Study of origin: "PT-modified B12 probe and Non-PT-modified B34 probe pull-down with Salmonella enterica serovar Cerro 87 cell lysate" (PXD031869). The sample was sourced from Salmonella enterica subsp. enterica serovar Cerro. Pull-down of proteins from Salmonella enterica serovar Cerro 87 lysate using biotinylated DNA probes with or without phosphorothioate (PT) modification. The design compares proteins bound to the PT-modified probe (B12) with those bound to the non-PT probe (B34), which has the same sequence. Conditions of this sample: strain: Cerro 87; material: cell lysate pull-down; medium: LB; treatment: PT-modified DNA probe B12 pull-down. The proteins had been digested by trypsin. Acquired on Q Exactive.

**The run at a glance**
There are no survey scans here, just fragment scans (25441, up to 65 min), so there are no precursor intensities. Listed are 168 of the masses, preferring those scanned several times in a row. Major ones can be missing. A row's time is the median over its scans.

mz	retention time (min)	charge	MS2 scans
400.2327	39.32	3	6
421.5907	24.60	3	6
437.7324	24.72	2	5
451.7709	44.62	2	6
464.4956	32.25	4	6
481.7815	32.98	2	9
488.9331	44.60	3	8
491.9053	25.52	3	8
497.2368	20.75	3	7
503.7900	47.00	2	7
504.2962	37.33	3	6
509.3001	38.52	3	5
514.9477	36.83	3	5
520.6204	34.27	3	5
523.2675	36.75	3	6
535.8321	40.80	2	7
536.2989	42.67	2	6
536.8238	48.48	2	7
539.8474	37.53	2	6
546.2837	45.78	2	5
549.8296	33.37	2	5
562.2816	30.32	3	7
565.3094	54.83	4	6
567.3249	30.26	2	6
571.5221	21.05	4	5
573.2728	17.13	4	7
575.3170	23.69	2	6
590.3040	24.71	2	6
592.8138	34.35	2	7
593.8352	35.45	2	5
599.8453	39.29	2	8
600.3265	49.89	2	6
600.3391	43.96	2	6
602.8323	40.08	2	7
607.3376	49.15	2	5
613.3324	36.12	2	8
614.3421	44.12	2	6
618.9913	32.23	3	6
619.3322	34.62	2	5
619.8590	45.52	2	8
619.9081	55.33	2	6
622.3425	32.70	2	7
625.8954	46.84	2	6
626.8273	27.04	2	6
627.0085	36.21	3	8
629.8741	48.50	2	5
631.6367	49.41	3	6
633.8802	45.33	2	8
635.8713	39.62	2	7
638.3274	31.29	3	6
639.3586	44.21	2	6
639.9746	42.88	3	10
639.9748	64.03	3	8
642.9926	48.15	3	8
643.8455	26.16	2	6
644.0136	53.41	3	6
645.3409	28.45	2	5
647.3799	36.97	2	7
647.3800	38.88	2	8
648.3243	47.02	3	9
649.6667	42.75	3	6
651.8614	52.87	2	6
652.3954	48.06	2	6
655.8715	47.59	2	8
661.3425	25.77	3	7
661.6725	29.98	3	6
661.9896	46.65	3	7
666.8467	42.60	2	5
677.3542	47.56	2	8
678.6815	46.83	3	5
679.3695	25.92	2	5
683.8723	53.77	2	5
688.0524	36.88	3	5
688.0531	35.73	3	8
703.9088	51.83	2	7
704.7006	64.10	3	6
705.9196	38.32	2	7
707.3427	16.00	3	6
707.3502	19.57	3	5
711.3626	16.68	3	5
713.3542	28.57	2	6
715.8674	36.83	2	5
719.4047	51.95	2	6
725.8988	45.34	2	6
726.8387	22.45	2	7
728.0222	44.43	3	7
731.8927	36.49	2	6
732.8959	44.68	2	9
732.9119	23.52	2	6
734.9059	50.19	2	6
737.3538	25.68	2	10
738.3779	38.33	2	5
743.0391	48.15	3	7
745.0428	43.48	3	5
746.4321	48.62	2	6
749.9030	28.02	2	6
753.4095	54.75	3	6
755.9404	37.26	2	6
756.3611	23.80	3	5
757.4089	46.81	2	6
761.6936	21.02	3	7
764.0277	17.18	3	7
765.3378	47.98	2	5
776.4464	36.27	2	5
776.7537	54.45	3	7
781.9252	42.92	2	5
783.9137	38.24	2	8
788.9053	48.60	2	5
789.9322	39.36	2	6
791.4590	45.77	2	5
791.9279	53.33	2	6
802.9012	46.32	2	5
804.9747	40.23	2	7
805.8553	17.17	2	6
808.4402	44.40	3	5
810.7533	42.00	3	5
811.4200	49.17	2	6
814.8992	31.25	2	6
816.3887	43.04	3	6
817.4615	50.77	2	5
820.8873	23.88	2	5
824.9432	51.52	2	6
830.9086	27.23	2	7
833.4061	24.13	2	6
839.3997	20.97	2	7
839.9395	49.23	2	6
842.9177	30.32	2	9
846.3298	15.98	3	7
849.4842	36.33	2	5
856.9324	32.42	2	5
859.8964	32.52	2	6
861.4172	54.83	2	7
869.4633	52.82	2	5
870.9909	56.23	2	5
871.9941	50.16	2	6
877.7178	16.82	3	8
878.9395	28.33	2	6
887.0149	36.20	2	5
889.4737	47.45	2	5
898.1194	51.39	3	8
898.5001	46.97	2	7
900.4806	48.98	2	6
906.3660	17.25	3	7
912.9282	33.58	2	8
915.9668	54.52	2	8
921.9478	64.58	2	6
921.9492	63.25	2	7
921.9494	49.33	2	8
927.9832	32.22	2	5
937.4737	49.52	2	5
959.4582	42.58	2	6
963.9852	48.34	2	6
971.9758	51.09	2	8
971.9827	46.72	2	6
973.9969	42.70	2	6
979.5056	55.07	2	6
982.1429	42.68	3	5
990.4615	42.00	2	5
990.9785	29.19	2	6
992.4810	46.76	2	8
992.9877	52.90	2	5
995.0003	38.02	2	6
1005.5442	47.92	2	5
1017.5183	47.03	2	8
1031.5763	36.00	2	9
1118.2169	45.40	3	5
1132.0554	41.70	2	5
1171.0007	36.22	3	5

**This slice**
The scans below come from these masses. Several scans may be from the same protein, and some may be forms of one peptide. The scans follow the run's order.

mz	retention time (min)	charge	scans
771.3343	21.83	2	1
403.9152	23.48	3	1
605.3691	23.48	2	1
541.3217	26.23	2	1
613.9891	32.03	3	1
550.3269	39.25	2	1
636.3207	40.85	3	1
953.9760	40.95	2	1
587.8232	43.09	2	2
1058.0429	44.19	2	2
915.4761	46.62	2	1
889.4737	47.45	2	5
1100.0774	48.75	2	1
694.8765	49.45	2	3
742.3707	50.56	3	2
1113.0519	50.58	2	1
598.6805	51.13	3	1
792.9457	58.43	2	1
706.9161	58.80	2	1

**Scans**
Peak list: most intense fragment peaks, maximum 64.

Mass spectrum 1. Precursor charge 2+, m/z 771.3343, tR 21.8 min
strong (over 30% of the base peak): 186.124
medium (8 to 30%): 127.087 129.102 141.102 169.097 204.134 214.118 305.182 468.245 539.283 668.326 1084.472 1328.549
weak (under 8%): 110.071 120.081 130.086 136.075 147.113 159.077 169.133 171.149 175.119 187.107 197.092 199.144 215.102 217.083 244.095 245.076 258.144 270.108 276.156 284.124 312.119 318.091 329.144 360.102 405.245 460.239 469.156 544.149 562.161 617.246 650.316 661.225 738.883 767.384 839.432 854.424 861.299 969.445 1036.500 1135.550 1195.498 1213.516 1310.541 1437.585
Peak assignments: 147.113 -> y1 +K, 204.134 -> y2 +G, 305.182 -> y3 +T, 468.245 -> y4 +Y, 539.283 -> y5 +A, 668.326 -> y6 +E, 767.384 -> y7 +V, 854.424 -> y8 +S, 969.445 -> y9 +D, 1084.472 -> y10 +D, 1213.516 -> y11 +E, 1328.549 -> y12 +D, 214.118 -> b2 +NV, 329.144 -> b3 +D, 129.102 -> y1-H2O, 130.086 -> y1-NH3, 187.107 -> y2-NH3, 650.316 -> y6-H2O, 1195.498 -> y11-H2O, 1310.541 -> y12-H2O, 197.092 -> b2-NH3, 312.119 -> b3-NH3, 186.124 -> a2, 159.077 -> TG internal, 215.102 -> VD internal, 217.083 -> DE-CO internal, 245.076 -> DE internal, 318.091 -> DDS internal, 360.102 -> DED internal, 136.075 -> imm(Y)
Assignment: NVDEDDSVEAYTGK
Confidence: firm
Next best: none
Protein: HTH-type transcriptional regulator HexR (A6E75_19955, A0A2T9Q4T4)

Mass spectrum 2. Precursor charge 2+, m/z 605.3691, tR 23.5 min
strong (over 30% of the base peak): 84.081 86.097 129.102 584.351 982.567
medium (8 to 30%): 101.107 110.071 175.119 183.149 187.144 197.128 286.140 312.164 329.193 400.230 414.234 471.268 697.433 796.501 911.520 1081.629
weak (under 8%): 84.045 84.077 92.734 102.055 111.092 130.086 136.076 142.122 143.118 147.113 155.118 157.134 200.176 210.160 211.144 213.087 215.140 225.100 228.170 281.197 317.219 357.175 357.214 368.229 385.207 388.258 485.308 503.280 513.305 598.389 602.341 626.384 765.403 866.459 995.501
Peak assignments: 175.119 -> y1 +R, 329.193 -> y3 +PG, 400.230 -> y4 +A, 471.268 -> y5 +A, 584.351 -> y6 +L, 697.433 -> y7 +I, 796.501 -> y8 +V, 911.520 -> y9 +D, 982.567 -> y10 +A, 1081.629 -> y11 +V, 228.170 -> b2 +KV, 414.234 -> b4 +AD, 513.305 -> b5 +V, 626.384 -> b6 +I, 312.164 -> y3-NH3, 210.160 -> b2-H2O, 211.144 -> b2-NH3, 281.197 -> b3-H2O, 101.107 -> a1, 200.176 -> a2, 485.308 -> a5, 598.389 -> a6, 286.140 -> VAD internal, 385.207 -> VADV internal, 84.081 -> imm(K-NH3), 86.097 -> imm(L/I)
Assignment: KVADVILAAPGR
Confidence: firm
Next best: none
Protein: HTH-type transcriptional regulator HexR (A6E75_19955, A0A2T9Q4T4)

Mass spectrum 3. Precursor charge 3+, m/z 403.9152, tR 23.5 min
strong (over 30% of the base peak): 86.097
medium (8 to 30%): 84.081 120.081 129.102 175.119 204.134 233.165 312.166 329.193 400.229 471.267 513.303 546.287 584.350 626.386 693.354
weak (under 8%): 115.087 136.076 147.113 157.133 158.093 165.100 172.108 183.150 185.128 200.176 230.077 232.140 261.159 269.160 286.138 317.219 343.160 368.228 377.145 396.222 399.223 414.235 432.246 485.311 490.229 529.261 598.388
Same neutral mass as scan 2, at another charge and at about the same time. Shared peaks include scan 2's b4, b5, b6, y1, y3, y4, y5 and y6.
Peak assignments: 175.119 -> y1 +R, 232.140 -> y2 +G, 329.193 -> y3 +P, 165.100 -> y3 2+, 400.229 -> y4 +A, 471.267 -> y5 +A, 584.350 -> y6 +L, 414.235 -> b4, 513.303 -> b5 +V, 626.386 -> b6 +I, 158.093 -> y1-NH3, 312.166 -> y3-NH3, 396.222 -> b4-H2O, 200.176 -> a2, 485.311 -> a5, 598.388 -> a6, 157.133 -> LA-CO internal, 185.128 -> LA internal, 286.138 -> VAD internal, 399.223 -> ADVI internal, 84.081 -> imm(K-NH3), 86.097 -> imm(L/I)
Assignment: KVADVILAAPGR
Confidence: firm
Next best: none
Protein: HTH-type transcriptional regulator HexR (A6E75_19955, A0A2T9Q4T4)

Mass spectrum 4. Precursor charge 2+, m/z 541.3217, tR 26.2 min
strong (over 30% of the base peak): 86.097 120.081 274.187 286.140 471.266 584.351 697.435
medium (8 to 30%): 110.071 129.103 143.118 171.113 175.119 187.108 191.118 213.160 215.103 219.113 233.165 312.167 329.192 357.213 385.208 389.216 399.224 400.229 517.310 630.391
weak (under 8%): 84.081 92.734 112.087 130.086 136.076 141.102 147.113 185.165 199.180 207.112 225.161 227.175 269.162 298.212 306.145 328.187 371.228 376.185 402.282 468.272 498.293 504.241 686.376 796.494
Against scan 2, the neutral mass is about 128.09 Da lighter. The peaks in common include that scan's y1, y3, y4, y5, y6 and y7. Moved by the same mass: scan 2's b4 to 286.140 (b3 here), b5 to 385.208 (b4 here), b6 to 498.293 (b5 here).
Peak assignments: 175.119 -> y1 +R, 329.192 -> y3 +PG, 400.229 -> y4 +A, 471.266 -> y5 +A, 584.351 -> y6 +L, 697.435 -> y7 +I, 171.113 -> b2 +VA, 286.140 -> b3 +D, 385.208 -> b4 +V, 498.293 -> b5 +I, 312.167 -> y3-NH3, 143.118 -> a2, 357.213 -> a4, 185.165 -> VI-CO internal, 187.108 -> DV-CO internal, 199.180 -> IL-CO internal, 213.160 -> VI internal, 215.103 -> DV internal, 227.175 -> IL internal, 298.212 -> ILA internal, 328.187 -> DVI internal, 399.224 -> ADVI internal, 86.097 -> imm(L/I), 112.087 -> imm(R-NH3)
Assignment: VADVILAAPGR
Confidence: firm
Next best: none
Protein: HTH-type transcriptional regulator HexR (A6E75_19955, A0A2T9Q4T4)

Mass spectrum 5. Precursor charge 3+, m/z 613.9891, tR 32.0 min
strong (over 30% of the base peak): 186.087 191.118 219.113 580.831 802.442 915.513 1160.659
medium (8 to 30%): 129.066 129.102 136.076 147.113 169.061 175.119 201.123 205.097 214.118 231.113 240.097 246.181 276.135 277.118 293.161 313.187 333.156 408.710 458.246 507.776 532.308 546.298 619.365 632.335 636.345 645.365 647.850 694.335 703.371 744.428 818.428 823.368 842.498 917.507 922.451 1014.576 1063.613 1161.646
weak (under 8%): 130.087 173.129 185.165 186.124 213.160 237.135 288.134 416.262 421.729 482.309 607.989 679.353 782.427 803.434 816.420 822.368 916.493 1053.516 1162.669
Peak assignments: 147.113 -> y1 +K, 246.181 -> y2 +V, 173.129 -> y3 2+ +V, 482.309 -> y4 +H, 619.365 -> y5 +H, 782.427 -> y6 +Y, 1063.613 -> y9 +PAL, 532.308 -> y9 2+, 1160.659 -> y10 +P, 580.831 -> y10 2+, 219.113 -> b2 +AF, 276.135 -> b3 +G, 129.102 -> y1-H2O, 130.087 -> y1-NH3, 636.345 -> y11-H2O 2+, 191.118 -> a2, 607.989 -> precursor-H2O 3+, 186.087 -> GQ internal, 205.097 -> FG internal, 237.135 -> HV internal, 277.118 -> FE internal, 333.156 -> FGQ internal, 679.353 -> PPALYH internal, 136.076 -> imm(Y)
Assignment: AFGQFEPPALYHHVVK
Confidence: firm
Next best: none
Protein: Ribonucleoside-diphosphate reductase 1 subunit alpha (nrdA, P37426)

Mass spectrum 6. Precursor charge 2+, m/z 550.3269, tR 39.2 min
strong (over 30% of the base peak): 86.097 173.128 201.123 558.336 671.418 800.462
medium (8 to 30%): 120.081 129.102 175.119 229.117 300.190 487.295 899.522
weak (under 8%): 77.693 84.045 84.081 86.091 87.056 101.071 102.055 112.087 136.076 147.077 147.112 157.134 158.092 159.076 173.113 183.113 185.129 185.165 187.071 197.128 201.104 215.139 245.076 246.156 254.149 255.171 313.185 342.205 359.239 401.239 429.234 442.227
Peak assignments: 175.119 -> y1 +R, 246.156 -> y2 +A, 359.239 -> y3 +L, 487.295 -> y4 +Q, 558.336 -> y5 +A, 671.418 -> y6 +L, 800.462 -> y7 +E, 899.522 -> y8 +V, 201.123 -> b2 +SL, 300.190 -> b3 +V, 429.234 -> b4 +E, 158.092 -> y1-NH3, 183.113 -> b2-H2O, 173.128 -> a2, 401.239 -> a4, 157.134 -> LA-CO internal, 185.129 -> LA internal, 229.117 -> VE internal, 313.185 -> LAQ internal, 442.227 -> ELAQ internal, 84.045 -> imm(E-H2O), 86.097 -> imm(L/I), 101.071 -> imm(Q), 102.055 -> imm(E), 112.087 -> imm(R-NH3)
Assignment: SLVELAQLAR
Confidence: firm
Next best: none
Protein: HTH-type transcriptional regulator HexR (A6E75_19955, A0A2T9Q4T4)

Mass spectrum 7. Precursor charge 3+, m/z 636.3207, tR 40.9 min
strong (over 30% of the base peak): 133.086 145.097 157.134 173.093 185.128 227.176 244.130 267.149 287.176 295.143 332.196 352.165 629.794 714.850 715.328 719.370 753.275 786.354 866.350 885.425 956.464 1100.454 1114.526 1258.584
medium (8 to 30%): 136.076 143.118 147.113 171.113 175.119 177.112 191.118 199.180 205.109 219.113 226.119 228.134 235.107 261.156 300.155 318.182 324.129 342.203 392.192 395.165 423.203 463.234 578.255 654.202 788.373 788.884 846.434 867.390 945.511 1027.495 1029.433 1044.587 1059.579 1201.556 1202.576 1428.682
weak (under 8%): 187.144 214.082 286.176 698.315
Peak assignments: 147.113 -> y1 +K, 261.156 -> y2 +N, 392.192 -> y3 +M, 463.234 -> y4 +A, 578.255 -> y5 +D, 715.328 -> y6 +H, 786.354 -> y7 +A, 885.425 -> y8 +V, 956.464 -> y9 +A, 1027.495 -> y10 +A, 1114.526 -> y11 +S, 1201.556 -> y12 +S, 1258.584 -> y13 +G, 629.794 -> y13 2+, 1428.682 -> y15 +GL, 714.850 -> y15 2+, 788.373 -> y16 2+ +F, 185.128 -> b2 +IA, 332.196 -> b3 +F, 244.130 -> y2-NH3, 157.134 -> a2, 143.118 -> GL-CO internal, 171.113 -> GL internal, 191.118 -> AF-CO internal, 219.113 -> AF internal, 228.134 -> GLG internal, 267.149 -> FF-CO internal, 295.143 -> FF internal, 318.182 -> FGL internal, 324.129 -> AHD internal, 352.165 -> FFG internal, 395.165 -> AHDA internal, 423.203 -> AFFG internal
Assignment: IAFFGLGSSAAVAHDAMNK
Confidence: firm
Next best: none
Protein: HTH-type transcriptional regulator HexR (A6E75_19955, A0A2T9Q4T4)

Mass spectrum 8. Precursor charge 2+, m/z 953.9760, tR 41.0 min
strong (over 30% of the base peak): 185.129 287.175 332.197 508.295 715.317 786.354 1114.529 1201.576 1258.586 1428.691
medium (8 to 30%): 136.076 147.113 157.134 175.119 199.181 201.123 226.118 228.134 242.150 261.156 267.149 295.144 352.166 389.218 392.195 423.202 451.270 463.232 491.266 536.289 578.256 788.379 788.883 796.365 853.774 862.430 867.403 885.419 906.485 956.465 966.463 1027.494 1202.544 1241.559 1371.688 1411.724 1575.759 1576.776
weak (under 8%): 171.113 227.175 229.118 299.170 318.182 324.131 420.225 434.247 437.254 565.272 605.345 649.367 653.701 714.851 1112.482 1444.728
Same neutral mass as scan 7, at another charge and at about the same time. The peaks in common include scan 7's y9, y10, y11, y12, y13, y15, y15 2+ and y16 2+.
Peak assignments: 147.113 -> y1 +K, 261.156 -> y2 +N, 392.195 -> y3 +M, 463.232 -> y4 +A, 578.256 -> y5 +D, 715.317 -> y6 +H, 786.354 -> y7 +A, 885.419 -> y8 +V, 956.465 -> y9 +A, 1027.494 -> y10 +A, 1114.529 -> y11 +S, 1201.576 -> y12 +S, 1258.586 -> y13 +G, 1371.688 -> y14 +L, 1428.691 -> y15 +G, 714.851 -> y15 2+, 1575.759 -> y16 +F, 788.379 -> y16 2+, 185.129 -> b2 +IA, 332.197 -> b3 +F, 536.289 -> b5 +FG, 649.367 -> b6 +L, 1444.728 -> b15, 867.403 -> y8-H2O, 1241.559 -> y13-NH3, 157.134 -> a2, 508.295 -> a5, 171.113 -> GL internal, 228.134 -> GLG internal, 242.150 -> AAV internal, 267.149 -> FF-CO internal, 295.144 -> FF internal, 318.182 -> FGL internal, 324.131 -> AHD internal, 352.166 -> FFG internal, 423.202 -> AFFG internal, 788.883 -> y16 2+ isotope
Assignment: IAFFGLGSSAAVAHDAMNK
Confidence: firm
Next best: none
Protein: HTH-type transcriptional regulator HexR (A6E75_19955, A0A2T9Q4T4)

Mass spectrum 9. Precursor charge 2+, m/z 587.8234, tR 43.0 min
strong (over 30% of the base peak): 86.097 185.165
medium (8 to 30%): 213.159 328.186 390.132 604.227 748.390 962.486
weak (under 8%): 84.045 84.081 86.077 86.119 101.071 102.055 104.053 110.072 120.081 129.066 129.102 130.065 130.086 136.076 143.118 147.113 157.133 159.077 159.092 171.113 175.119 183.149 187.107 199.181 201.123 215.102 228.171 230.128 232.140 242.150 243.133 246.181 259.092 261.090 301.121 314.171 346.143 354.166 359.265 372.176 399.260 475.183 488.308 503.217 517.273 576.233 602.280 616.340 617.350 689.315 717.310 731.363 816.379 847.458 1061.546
Peak assignments: 147.113 -> y1 +K, 246.181 -> y2 +V, 359.265 -> y3 +L, 488.308 -> y4 +E, 617.350 -> y5 +E, 748.390 -> y6 +M, 847.458 -> y7 +V, 962.486 -> y8 +D, 1061.546 -> y9 +V, 213.159 -> b2 +IV, 328.186 -> b3 +D, 816.379 -> b7, 129.102 -> y1-H2O, 130.086 -> y1-NH3, 228.171 -> y2-H2O, 731.363 -> y6-NH3, 185.165 -> a2, 187.107 -> VD-CO internal, 215.102 -> VD internal, 243.133 -> EL internal, 259.092 -> EE internal, 261.090 -> ME internal, 314.171 -> VDV internal, 346.143 -> DVM internal, 354.166 -> EEL-H2O internal, 372.176 -> EEL internal, 390.132 -> MEE internal, 475.183 -> DVME internal, 503.217 -> MEEL internal, 84.045 -> imm(E-H2O), 84.081 -> imm(K-NH3), 86.097 -> imm(L/I), 102.055 -> imm(E), 104.053 -> imm(M)
Assignment: IVDVMEELVK
Confidence: firm
Next best: none
Protein: NADPH-dependent FMN reductase ArsH (arsH, A0A3Y7MQR7)

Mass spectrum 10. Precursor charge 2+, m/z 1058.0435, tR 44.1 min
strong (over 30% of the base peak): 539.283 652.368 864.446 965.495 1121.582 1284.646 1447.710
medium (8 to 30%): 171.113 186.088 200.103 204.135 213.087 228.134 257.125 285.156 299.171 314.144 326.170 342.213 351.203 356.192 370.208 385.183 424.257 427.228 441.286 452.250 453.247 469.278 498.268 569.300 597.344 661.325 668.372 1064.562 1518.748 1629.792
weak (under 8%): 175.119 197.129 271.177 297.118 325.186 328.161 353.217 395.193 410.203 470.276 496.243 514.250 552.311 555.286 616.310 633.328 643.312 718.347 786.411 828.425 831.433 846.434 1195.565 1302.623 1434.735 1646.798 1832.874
Peak assignments: none made
Assignment: no reliable match

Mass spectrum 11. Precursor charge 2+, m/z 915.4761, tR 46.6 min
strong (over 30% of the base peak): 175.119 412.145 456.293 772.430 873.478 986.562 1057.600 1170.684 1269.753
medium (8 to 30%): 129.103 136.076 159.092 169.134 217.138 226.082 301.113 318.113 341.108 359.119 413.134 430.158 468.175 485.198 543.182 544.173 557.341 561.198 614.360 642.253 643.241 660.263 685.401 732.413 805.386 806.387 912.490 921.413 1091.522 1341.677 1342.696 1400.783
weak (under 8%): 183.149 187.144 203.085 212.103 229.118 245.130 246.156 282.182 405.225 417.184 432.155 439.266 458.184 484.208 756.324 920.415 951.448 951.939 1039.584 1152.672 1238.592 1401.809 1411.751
Peak assignments: 175.119 -> y1 +R, 246.156 -> y2 +A, 456.293 -> y4 +PL, 557.341 -> y5 +T, 614.360 -> y6 +G, 685.401 -> y7 +A, 772.430 -> y8 +S, 873.478 -> y9 +T, 986.562 -> y10 +L, 1057.600 -> y11 +A, 1170.684 -> y12 +I, 1269.753 -> y13 +V, 1400.783 -> y14 +M, 359.119 -> b3 +END, 430.158 -> b4 +A, 561.198 -> b5 +M, 660.263 -> b6 +V, 439.266 -> y4-NH3, 1039.584 -> y11-H2O, 1152.672 -> y12-H2O, 226.082 -> b2-H2O, 341.108 -> b3-H2O, 412.145 -> b4-H2O, 413.134 -> b4-NH3, 543.182 -> b5-H2O, 544.173 -> b5-NH3, 642.253 -> b6-H2O, 643.241 -> b6-NH3, 756.324 -> b7-NH3, 203.085 -> AM internal, 282.182 -> PLA internal, 301.113 -> NDA internal, 318.113 -> DAM internal, 432.155 -> NDAM internal
Assignment: ENDAMVIALTSAGTPLAR
Confidence: firm
Next best: none
Protein: HTH-type transcriptional regulator HexR (A6E75_19955, A0A2T9Q4T4)

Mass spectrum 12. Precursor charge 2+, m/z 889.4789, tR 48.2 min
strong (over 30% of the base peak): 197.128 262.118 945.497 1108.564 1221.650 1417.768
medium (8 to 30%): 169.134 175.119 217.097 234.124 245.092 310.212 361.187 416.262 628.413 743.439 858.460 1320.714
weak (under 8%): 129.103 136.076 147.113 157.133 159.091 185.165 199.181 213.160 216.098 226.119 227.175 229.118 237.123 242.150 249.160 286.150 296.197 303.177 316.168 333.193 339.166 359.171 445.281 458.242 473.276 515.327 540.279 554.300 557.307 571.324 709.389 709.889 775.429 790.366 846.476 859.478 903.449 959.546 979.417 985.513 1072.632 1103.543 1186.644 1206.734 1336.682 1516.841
Peak assignments: 175.119 -> y1 +R, 303.177 -> y2 +Q, 416.262 -> y3 +L, 515.327 -> y4 +V, 628.413 -> y5 +I, 743.439 -> y6 +D, 858.460 -> y7 +D, 945.497 -> y8 +S, 1108.564 -> y9 +Y, 1221.650 -> y10 +I, 1320.714 -> y11 +V, 1417.768 -> y12 +P, 709.389 -> y12 2+, 1516.841 -> y13 +V, 262.118 -> b2 +FN, 361.187 -> b3 +V, 458.242 -> b4 +P, 557.307 -> b5 +V, 286.150 -> y2-NH3, 245.092 -> b2-NH3, 540.279 -> b5-NH3, 234.124 -> a2, 333.193 -> a3, 169.134 -> VP-CO internal, 185.165 -> VI-CO internal, 197.128 -> VP internal, 213.160 -> VI internal, 229.118 -> DI internal, 242.150 -> LQ internal, 296.197 -> VPV internal, 310.212 -> PVI internal, 473.276 -> PVIY internal, 136.076 -> imm(Y), 709.889 -> y12 2+ isotope
Assignment: FNVPVIYSDDIVLQR
Confidence: firm
Next best: none
Protein: HTH-type transcriptional regulator HexR (A6E75_19955, A0A2T9Q4T4)

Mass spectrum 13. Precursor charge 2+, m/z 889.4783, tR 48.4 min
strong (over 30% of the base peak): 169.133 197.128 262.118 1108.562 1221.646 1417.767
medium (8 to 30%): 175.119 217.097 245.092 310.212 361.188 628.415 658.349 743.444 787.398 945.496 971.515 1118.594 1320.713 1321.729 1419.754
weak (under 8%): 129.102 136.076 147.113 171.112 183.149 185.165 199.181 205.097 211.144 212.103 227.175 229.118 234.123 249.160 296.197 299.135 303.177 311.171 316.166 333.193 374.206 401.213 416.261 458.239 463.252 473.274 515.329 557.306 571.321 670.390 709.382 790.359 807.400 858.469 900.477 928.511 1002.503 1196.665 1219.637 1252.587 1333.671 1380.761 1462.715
The same precursor as scan 12 and at about the same time. Recurring here: scan 12's y6, y7, y8, y9, y10, y11, y12 and y12 2+.
Peak assignments: 175.119 -> y1 +R, 303.177 -> y2 +Q, 416.261 -> y3 +L, 515.329 -> y4 +V, 628.415 -> y5 +I, 743.444 -> y6 +D, 858.469 -> y7 +D, 945.496 -> y8 +S, 1108.562 -> y9 +Y, 1221.646 -> y10 +I, 1320.713 -> y11 +V, 1417.767 -> y12 +P, 709.382 -> y12 2+, 262.118 -> b2 +FN, 361.188 -> b3 +V, 458.239 -> b4 +P, 557.306 -> b5 +V, 670.390 -> b6 +I, 245.092 -> b2-NH3, 234.123 -> a2, 333.193 -> a3, 169.133 -> VP-CO internal, 197.128 -> VP internal, 229.118 -> DI internal, 296.197 -> VPV internal, 310.212 -> PVI internal, 311.171 -> NVP internal, 463.252 -> VIYS internal, 473.274 -> PVIY internal, 136.076 -> imm(Y)
Assignment: FNVPVIYSDDIVLQR
Confidence: firm
Next best: none
Protein: HTH-type transcriptional regulator HexR (A6E75_19955, A0A2T9Q4T4)

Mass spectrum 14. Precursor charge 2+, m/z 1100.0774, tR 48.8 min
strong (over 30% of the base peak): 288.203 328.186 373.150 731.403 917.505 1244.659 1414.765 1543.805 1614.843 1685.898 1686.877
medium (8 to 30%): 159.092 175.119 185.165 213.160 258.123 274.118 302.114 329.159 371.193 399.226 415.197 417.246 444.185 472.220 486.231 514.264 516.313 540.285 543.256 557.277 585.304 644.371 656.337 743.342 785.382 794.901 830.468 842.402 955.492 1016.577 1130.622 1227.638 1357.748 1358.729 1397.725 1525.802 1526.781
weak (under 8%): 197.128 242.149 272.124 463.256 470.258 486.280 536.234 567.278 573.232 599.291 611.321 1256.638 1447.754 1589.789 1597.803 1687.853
Peak assignments: 175.119 -> y1 +R, 288.203 -> y2 +L, 417.246 -> y3 +E, 516.313 -> y4 +V, 644.371 -> y5 +Q, 731.403 -> y6 +S, 830.468 -> y7 +V, 917.505 -> y8 +S, 1016.577 -> y9 +V, 1130.622 -> y10 +N, 1244.659 -> y11 +N, 1357.748 -> y12 +L, 1414.765 -> y13 +G, 1543.805 -> y14 +E, 1614.843 -> y15 +A, 1685.898 -> y16 +A, 213.160 -> b2 +VL, 328.186 -> b3 +D, 514.264 -> b4 +W, 585.304 -> b5 +A, 656.337 -> b6 +A, 785.382 -> b7 +E, 842.402 -> b8 +G, 955.492 -> b9 +L, 1227.638 -> y11-NH3, 1397.725 -> y13-NH3, 1525.802 -> y14-H2O, 1526.781 -> y14-NH3, 1597.803 -> y15-NH3, 185.165 -> a2, 258.123 -> WA internal, 272.124 -> AAE internal, 274.118 -> DW-CO internal, 302.114 -> DW internal, 329.159 -> WAA internal, 371.193 -> AEGL internal, 373.150 -> DWA internal, 415.197 -> LDW internal, 444.185 -> DWAA internal, 470.258 -> QVEL internal, 486.231 -> LDWA internal, 159.092 -> imm(W)
Assignment: VLDWAAEGLNNVSVSQVELR
Confidence: firm
Next best: none
Protein: Ribonucleoside-diphosphate reductase 1 subunit alpha (nrdA, P37426)

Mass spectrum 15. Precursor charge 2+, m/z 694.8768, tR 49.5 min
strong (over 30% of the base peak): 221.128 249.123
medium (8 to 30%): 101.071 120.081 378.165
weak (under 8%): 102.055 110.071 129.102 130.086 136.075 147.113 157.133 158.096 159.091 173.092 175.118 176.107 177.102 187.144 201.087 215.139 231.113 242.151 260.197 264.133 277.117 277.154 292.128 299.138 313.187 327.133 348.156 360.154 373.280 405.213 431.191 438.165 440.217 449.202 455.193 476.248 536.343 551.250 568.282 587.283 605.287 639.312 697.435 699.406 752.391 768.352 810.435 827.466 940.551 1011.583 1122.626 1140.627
Peak assignments: 147.113 -> y1 +K, 260.197 -> y2 +L, 373.280 -> y3 +L, 536.343 -> y4 +Y, 699.406 -> y5 +Y, 827.466 -> y6 +Q, 940.551 -> y7 +I, 1011.583 -> y8 +A, 1140.627 -> y9 +E, 249.123 -> b2 +TF, 378.165 -> b3 +E, 449.202 -> b4 +A, 129.102 -> y1-H2O, 130.086 -> y1-NH3, 810.435 -> y6-NH3, 1122.626 -> y9-H2O, 231.113 -> b2-H2O, 360.154 -> b3-H2O, 431.191 -> b4-H2O, 221.128 -> a2, 173.092 -> EA-CO internal, 201.087 -> EA internal, 242.151 -> IQ internal, 264.133 -> QY-CO internal, 277.117 -> FE internal, 277.154 -> YL internal, 292.128 -> QY internal, 299.138 -> YY-CO internal, 313.187 -> AIQ internal, 327.133 -> YY internal, 348.156 -> FEA internal, 405.213 -> IQY internal, 440.217 -> YYL internal, 455.193 -> QYY internal, 476.248 -> AIQY internal, 101.071 -> imm(Q), 102.055 -> imm(E), 120.081 -> imm(F), 136.075 -> imm(Y)
Assignment: TFEAIQYYLLK
Confidence: firm
Next best: none
Protein: Ribonucleoside-diphosphate reductase 1 subunit alpha (nrdA, P37426)

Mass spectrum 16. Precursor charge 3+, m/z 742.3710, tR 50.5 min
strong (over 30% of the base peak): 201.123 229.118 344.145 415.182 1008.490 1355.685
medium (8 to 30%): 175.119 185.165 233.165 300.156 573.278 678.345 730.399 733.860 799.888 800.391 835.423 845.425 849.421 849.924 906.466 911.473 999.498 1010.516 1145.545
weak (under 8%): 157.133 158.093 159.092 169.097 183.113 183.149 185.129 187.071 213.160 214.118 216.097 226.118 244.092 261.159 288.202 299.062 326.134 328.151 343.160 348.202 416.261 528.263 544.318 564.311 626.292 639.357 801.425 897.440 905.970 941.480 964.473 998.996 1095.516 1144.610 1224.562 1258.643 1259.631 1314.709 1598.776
Peak assignments: 175.119 -> y1 +R, 288.202 -> y2 +L, 416.261 -> y3 +Q, 544.318 -> y4 +Q, 730.399 -> y5 +W, 845.425 -> y6 +D, 1008.490 -> y7 +Y, 1145.545 -> y8 +H, 573.278 -> y8 2+, 1355.685 -> y10 +PL, 678.345 -> y10 2+, 1598.776 -> y12 +NE, 799.888 -> y12 2+, 849.421 -> y13 2+ +V, 905.970 -> y14 2+ +I, 941.480 -> y15 2+ +A, 998.996 -> y16 2+ +D, 229.118 -> b2 +DL, 344.145 -> b3 +D, 415.182 -> b4 +A, 528.263 -> b5 +I, 158.093 -> y1-NH3, 733.860 -> y11-H2O 2+, 326.134 -> b3-H2O, 201.123 -> a2, 157.133 -> AI-CO internal, 185.129 -> AI internal, 185.165 -> IV-CO internal, 187.071 -> DA internal, 213.160 -> IV internal, 214.118 -> VN internal, 216.097 -> NE-CO internal, 244.092 -> NE internal, 300.156 -> LDA internal, 343.160 -> VNE internal, 348.202 -> PLH internal, 626.292 -> PLHYD internal, 159.092 -> imm(W), 800.391 -> y12 2+ isotope, 849.924 -> y13 2+ isotope, 906.466 -> y14 2+ isotope, 999.498 -> y16 2+ isotope
Assignment: DLDAIVNEPLHYDWQQLR
Confidence: firm
Next best: none
Protein: a variant or close relative of Ribonucleoside-diphosphate reductase 1 subunit alpha (nrdA, P37426)
Probably mixed in: LFEMEGVDLEFR [z=2] - 261.159 -> b2, 564.311 -> y4, 964.473 -> y8, 1095.516 -> y9, 1224.562 -> y10

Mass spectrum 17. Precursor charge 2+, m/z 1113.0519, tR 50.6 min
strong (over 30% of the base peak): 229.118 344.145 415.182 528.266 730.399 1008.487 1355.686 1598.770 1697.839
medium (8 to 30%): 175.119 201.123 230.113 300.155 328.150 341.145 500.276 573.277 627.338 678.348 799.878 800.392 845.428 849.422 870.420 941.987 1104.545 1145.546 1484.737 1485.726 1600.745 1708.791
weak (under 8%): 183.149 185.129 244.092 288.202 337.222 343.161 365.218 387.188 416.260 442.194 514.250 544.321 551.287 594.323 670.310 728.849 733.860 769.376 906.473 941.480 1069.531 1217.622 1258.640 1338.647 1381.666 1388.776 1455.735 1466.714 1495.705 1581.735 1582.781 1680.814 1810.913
Same neutral mass as scan 16, at another charge and at about the same time. Recurring here: that scan's y6, y7, y8, y10, y10 2+, y12, y13 2+ and y15 2+.
Peak assignments: 175.119 -> y1 +R, 288.202 -> y2 +L, 416.260 -> y3 +Q, 544.321 -> y4 +Q, 730.399 -> y5 +W, 845.428 -> y6 +D, 1008.487 -> y7 +Y, 1145.546 -> y8 +H, 1258.640 -> y9 +L, 1355.686 -> y10 +P, 678.348 -> y10 2+, 1484.737 -> y11 +E, 1598.770 -> y12 +N, 1697.839 -> y13 +V, 849.422 -> y13 2+, 1810.913 -> y14 +I, 941.480 -> y15 2+ +A, 229.118 -> b2 +DL, 344.145 -> b3 +D, 415.182 -> b4 +A, 528.266 -> b5 +I, 627.338 -> b6 +V, 870.420 -> b8 +NE, 1217.622 -> b11 +PLH, 1495.705 -> b13 +YD, 1338.647 -> y10-NH3, 1466.714 -> y11-H2O, 733.860 -> y11-H2O 2+, 1581.735 -> y12-NH3, 1680.814 -> y13-NH3, 201.123 -> a2, 387.188 -> a4, 1104.545 -> precursor-NH3 2+, 185.129 -> AI internal, 244.092 -> NE internal, 300.155 -> LDA internal, 341.145 -> NEP internal, 343.161 -> VNE internal, 941.987 -> y15 2+ isotope
Assignment: DLDAIVNEPLHYDWQQLR
Confidence: firm
Next best: none
Protein: a variant or close relative of Ribonucleoside-diphosphate reductase 1 subunit alpha (nrdA, P37426)

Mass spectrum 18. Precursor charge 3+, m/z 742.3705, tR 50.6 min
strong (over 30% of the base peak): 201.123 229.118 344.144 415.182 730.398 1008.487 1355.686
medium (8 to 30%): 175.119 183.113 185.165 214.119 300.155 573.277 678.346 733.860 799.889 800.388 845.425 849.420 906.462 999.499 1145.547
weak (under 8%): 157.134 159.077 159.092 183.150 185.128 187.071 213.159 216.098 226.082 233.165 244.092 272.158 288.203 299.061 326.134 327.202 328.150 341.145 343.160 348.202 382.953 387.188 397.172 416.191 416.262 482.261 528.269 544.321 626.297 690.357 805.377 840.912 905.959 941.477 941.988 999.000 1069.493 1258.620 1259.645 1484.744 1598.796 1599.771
The same neutral mass as scan 17, at another charge and at about the same time. The peaks in common include scan 17's y6, y7, y8, y9, y10, y10 2+, y13 2+ and y15 2+.
Peak assignments: 175.119 -> y1 +R, 288.203 -> y2 +L, 416.262 -> y3 +Q, 544.321 -> y4 +Q, 730.398 -> y5 +W, 845.425 -> y6 +D, 1008.487 -> y7 +Y, 1145.547 -> y8 +H, 573.277 -> y8 2+, 1258.620 -> y9 +L, 1355.686 -> y10 +P, 678.346 -> y10 2+, 799.889 -> y12 2+ +NE, 849.420 -> y13 2+ +V, 905.959 -> y14 2+ +I, 941.477 -> y15 2+ +A, 999.000 -> y16 2+ +D, 229.118 -> b2 +DL, 344.144 -> b3 +D, 415.182 -> b4 +A, 528.269 -> b5 +I, 733.860 -> y11-H2O 2+, 840.912 -> y13-NH3 2+, 326.134 -> b3-H2O, 397.172 -> b4-H2O, 201.123 -> a2, 387.188 -> a4, 157.134 -> AI-CO internal, 159.077 -> DA-CO internal, 185.128 -> AI internal, 185.165 -> IV-CO internal, 187.071 -> DA internal, 213.159 -> IV internal, 214.119 -> VN internal, 216.098 -> NE-CO internal, 226.082 -> NE-H2O internal, 244.092 -> NE internal, 300.155 -> LDA internal, 327.202 -> IVN internal, 341.145 -> NEP internal, 343.160 -> VNE internal, 348.202 -> PLH internal, 626.297 -> PLHYD internal, 159.092 -> imm(W), 800.388 -> y12 2+ isotope, 906.462 -> y14 2+ isotope, 999.499 -> y16 2+ isotope
Assignment: DLDAIVNEPLHYDWQQLR
Confidence: firm
Next best: none
Protein: a variant or close relative of Ribonucleoside-diphosphate reductase 1 subunit alpha (nrdA, P37426)

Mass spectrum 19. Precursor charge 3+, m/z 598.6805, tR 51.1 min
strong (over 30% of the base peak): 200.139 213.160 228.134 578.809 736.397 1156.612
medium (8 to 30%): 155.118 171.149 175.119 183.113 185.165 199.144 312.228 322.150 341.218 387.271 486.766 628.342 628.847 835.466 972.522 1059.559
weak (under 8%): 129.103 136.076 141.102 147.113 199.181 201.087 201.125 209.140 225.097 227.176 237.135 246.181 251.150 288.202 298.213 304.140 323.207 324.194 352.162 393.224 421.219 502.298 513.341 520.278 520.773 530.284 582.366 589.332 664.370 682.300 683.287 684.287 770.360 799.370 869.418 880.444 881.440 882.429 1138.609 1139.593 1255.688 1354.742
Peak assignments: 175.119 -> y1 +R, 288.202 -> y2 +L, 387.271 -> y3 +V, 502.298 -> y4 +D, 589.332 -> y5 +S, 736.397 -> y6 +F, 835.466 -> y7 +V, 972.522 -> y8 +H, 486.766 -> y8 2+, 1059.559 -> y9 +S, 530.284 -> y9 2+, 1156.612 -> y10 +P, 578.809 -> y10 2+, 1255.688 -> y11 +V, 628.342 -> y11 2+, 1354.742 -> y12 +V, 228.134 -> b2 +NI, 341.218 -> b3 +L, 1138.609 -> y10-H2O, 1139.593 -> y10-NH3, 323.207 -> b3-H2O, 324.194 -> b3-NH3, 200.139 -> a2, 171.149 -> VV-CO internal, 185.165 -> LV-CO internal, 199.144 -> VV internal, 199.181 -> IL-CO internal, 209.140 -> HV-CO internal, 213.160 -> LV internal, 225.097 -> SH internal, 227.176 -> IL internal, 237.135 -> HV internal, 298.213 -> VVV internal, 304.140 -> PSH-H2O internal, 312.228 -> LVV internal, 322.150 -> PSH internal, 421.219 -> VPSH internal, 628.847 -> y11 2+ isotope
Assignment: NILVVVPSHVFSDVLR
Confidence: firm
Next best: none
Protein: Glycerol-3-phosphate dehydrogenase [NAD(P)+] (gpsA, P0A1P2)

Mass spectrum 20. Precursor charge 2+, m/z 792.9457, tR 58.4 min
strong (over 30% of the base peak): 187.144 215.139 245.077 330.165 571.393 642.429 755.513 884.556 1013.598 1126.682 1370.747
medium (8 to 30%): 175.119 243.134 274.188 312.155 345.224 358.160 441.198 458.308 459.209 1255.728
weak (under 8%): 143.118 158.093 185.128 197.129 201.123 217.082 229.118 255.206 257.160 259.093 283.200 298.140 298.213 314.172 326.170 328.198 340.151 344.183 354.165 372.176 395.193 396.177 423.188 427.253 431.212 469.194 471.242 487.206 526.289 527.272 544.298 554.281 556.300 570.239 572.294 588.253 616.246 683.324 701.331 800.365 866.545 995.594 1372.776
Peak assignments: 175.119 -> y1 +R, 274.188 -> y2 +V, 345.224 -> y3 +A, 458.308 -> y4 +L, 571.393 -> y5 +I, 642.429 -> y6 +A, 755.513 -> y7 +L, 884.556 -> y8 +E, 1013.598 -> y9 +E, 1126.682 -> y10 +L, 1255.728 -> y11 +E, 1370.747 -> y12 +D, 215.139 -> b2 +TL, 330.165 -> b3 +D, 459.209 -> b4 +E, 572.294 -> b5 +L, 701.331 -> b6 +E, 158.093 -> y1-NH3, 257.160 -> y2-NH3, 328.198 -> y3-NH3, 866.545 -> y8-H2O, 995.594 -> y9-H2O, 197.129 -> b2-H2O, 312.155 -> b3-H2O, 441.198 -> b4-H2O, 554.281 -> b5-H2O, 683.324 -> b6-H2O, 187.144 -> a2, 431.212 -> a4, 544.298 -> a5, 185.128 -> LA internal, 201.123 -> LD-CO internal, 217.082 -> DE-CO internal, 229.118 -> LD internal, 243.134 -> EL internal, 245.077 -> DE internal, 259.093 -> EE internal, 298.213 -> LAI internal, 314.172 -> ELA internal, 340.151 -> LDE-H2O internal, 354.165 -> ELE-H2O internal, 358.160 -> LDE internal, 372.176 -> ELE internal, 427.253 -> ELAI internal, 471.242 -> LDEL internal, 487.206 -> DELE internal
Assignment: TLDELEELAILAVR
Confidence: firm
Next best: none
Protein: Ribonucleoside-diphosphate reductase 1 subunit alpha (nrdA, P37426)

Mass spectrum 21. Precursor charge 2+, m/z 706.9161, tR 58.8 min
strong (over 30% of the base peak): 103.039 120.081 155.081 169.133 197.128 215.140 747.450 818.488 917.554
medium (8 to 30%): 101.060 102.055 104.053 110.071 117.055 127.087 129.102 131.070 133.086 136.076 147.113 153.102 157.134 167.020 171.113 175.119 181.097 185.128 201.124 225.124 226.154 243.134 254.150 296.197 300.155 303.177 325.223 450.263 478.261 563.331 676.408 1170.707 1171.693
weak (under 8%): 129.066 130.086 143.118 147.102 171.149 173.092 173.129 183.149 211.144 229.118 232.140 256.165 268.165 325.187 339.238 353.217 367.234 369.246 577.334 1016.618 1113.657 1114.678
Peak assignments: 175.119 -> y1 +R, 232.140 -> y2 +G, 303.177 -> y3 +A, 563.331 -> y5 +LF, 676.408 -> y6 +L, 747.450 -> y7 +A, 818.488 -> y8 +A, 917.554 -> y9 +V, 1016.618 -> y10 +V, 1170.707 -> y12 +GP, 243.134 -> b2 +EL, 300.155 -> b3 +G, 225.124 -> b2-H2O, 478.261 -> b5-H2O, 577.334 -> b6-H2O, 102.055 -> a1, 215.140 -> a2, 127.087 -> GP-CO internal, 129.066 -> AG internal, 143.118 -> LG-CO internal, 155.081 -> GP internal, 157.134 -> AL-CO internal, 169.133 -> PV-CO internal, 171.113 -> LG internal, 185.128 -> AL internal, 197.128 -> PV internal, 254.150 -> GPV internal, 256.165 -> AAL internal, 268.165 -> LGP internal, 296.197 -> PVV internal, 353.217 -> GPVV internal, 367.234 -> LGPV internal, 369.246 -> AALL internal, 120.081 -> imm(F)
Assignment: ELGPVVAALLFAGR
Confidence: firm
Next best: none
Protein: Intermembrane phospholipid transport system permease protein MlaE (mlaE, A0A2T9Q7G5)

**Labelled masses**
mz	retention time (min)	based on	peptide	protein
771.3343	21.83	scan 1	NVDEDDSVEAYTGK	HTH-type transcriptional regulator HexR (A0A2T9Q4T4)
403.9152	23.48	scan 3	KVADVILAAPGR	HTH-type transcriptional regulator HexR (A0A2T9Q4T4)
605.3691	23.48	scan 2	KVADVILAAPGR	HTH-type transcriptional regulator HexR (A0A2T9Q4T4)
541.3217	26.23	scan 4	VADVILAAPGR	HTH-type transcriptional regulator HexR (A0A2T9Q4T4)
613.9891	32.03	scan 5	AFGQFEPPALYHHVVK	nrdA
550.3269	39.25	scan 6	SLVELAQLAR	HTH-type transcriptional regulator HexR (A0A2T9Q4T4)
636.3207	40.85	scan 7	IAFFGLGSSAAVAHDAMNK	HTH-type transcriptional regulator HexR (A0A2T9Q4T4)
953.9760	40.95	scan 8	IAFFGLGSSAAVAHDAMNK	HTH-type transcriptional regulator HexR (A0A2T9Q4T4)
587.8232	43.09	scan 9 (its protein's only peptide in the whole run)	IVDVMEELVK	arsH (rests on one peptide)
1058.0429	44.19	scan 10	unknown	-
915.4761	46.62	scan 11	ENDAMVIALTSAGTPLAR	HTH-type transcriptional regulator HexR (A0A2T9Q4T4)
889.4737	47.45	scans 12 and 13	FNVPVIYSDDIVLQR	HTH-type transcriptional regulator HexR (A0A2T9Q4T4)
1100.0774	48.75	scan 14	VLDWAAEGLNNVSVSQVELR	nrdA
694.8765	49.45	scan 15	TFEAIQYYLLK	nrdA
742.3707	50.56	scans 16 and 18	DLDAIVNEPLHYDWQQLR	a variant or close relative of nrdA
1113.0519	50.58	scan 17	DLDAIVNEPLHYDWQQLR	a variant or close relative of nrdA
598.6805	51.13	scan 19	NILVVVPSHVFSDVLR	gpsA
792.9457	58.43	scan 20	TLDELEELAILAVR	nrdA
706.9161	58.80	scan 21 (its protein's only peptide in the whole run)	ELGPVVAALLFAGR	mlaE (rests on one peptide)

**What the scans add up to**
- Scans 1, 2, 3, 4, 6, 7, 8, 11, 12 and 13: 7 peptides of HTH-type transcriptional regulator HexR (A6E75_19955, A0A2T9Q4T4). These scans cover residues 20-31, 84-97, 131-149, 153-167 and 190-217 of its 289 residues.
- Scans 5, 14, 15, 16, 17, 18 and 20: 5 peptides of Ribonucleoside-diphosphate reductase 1 subunit alpha (nrdA, P37426) or of its close relatives.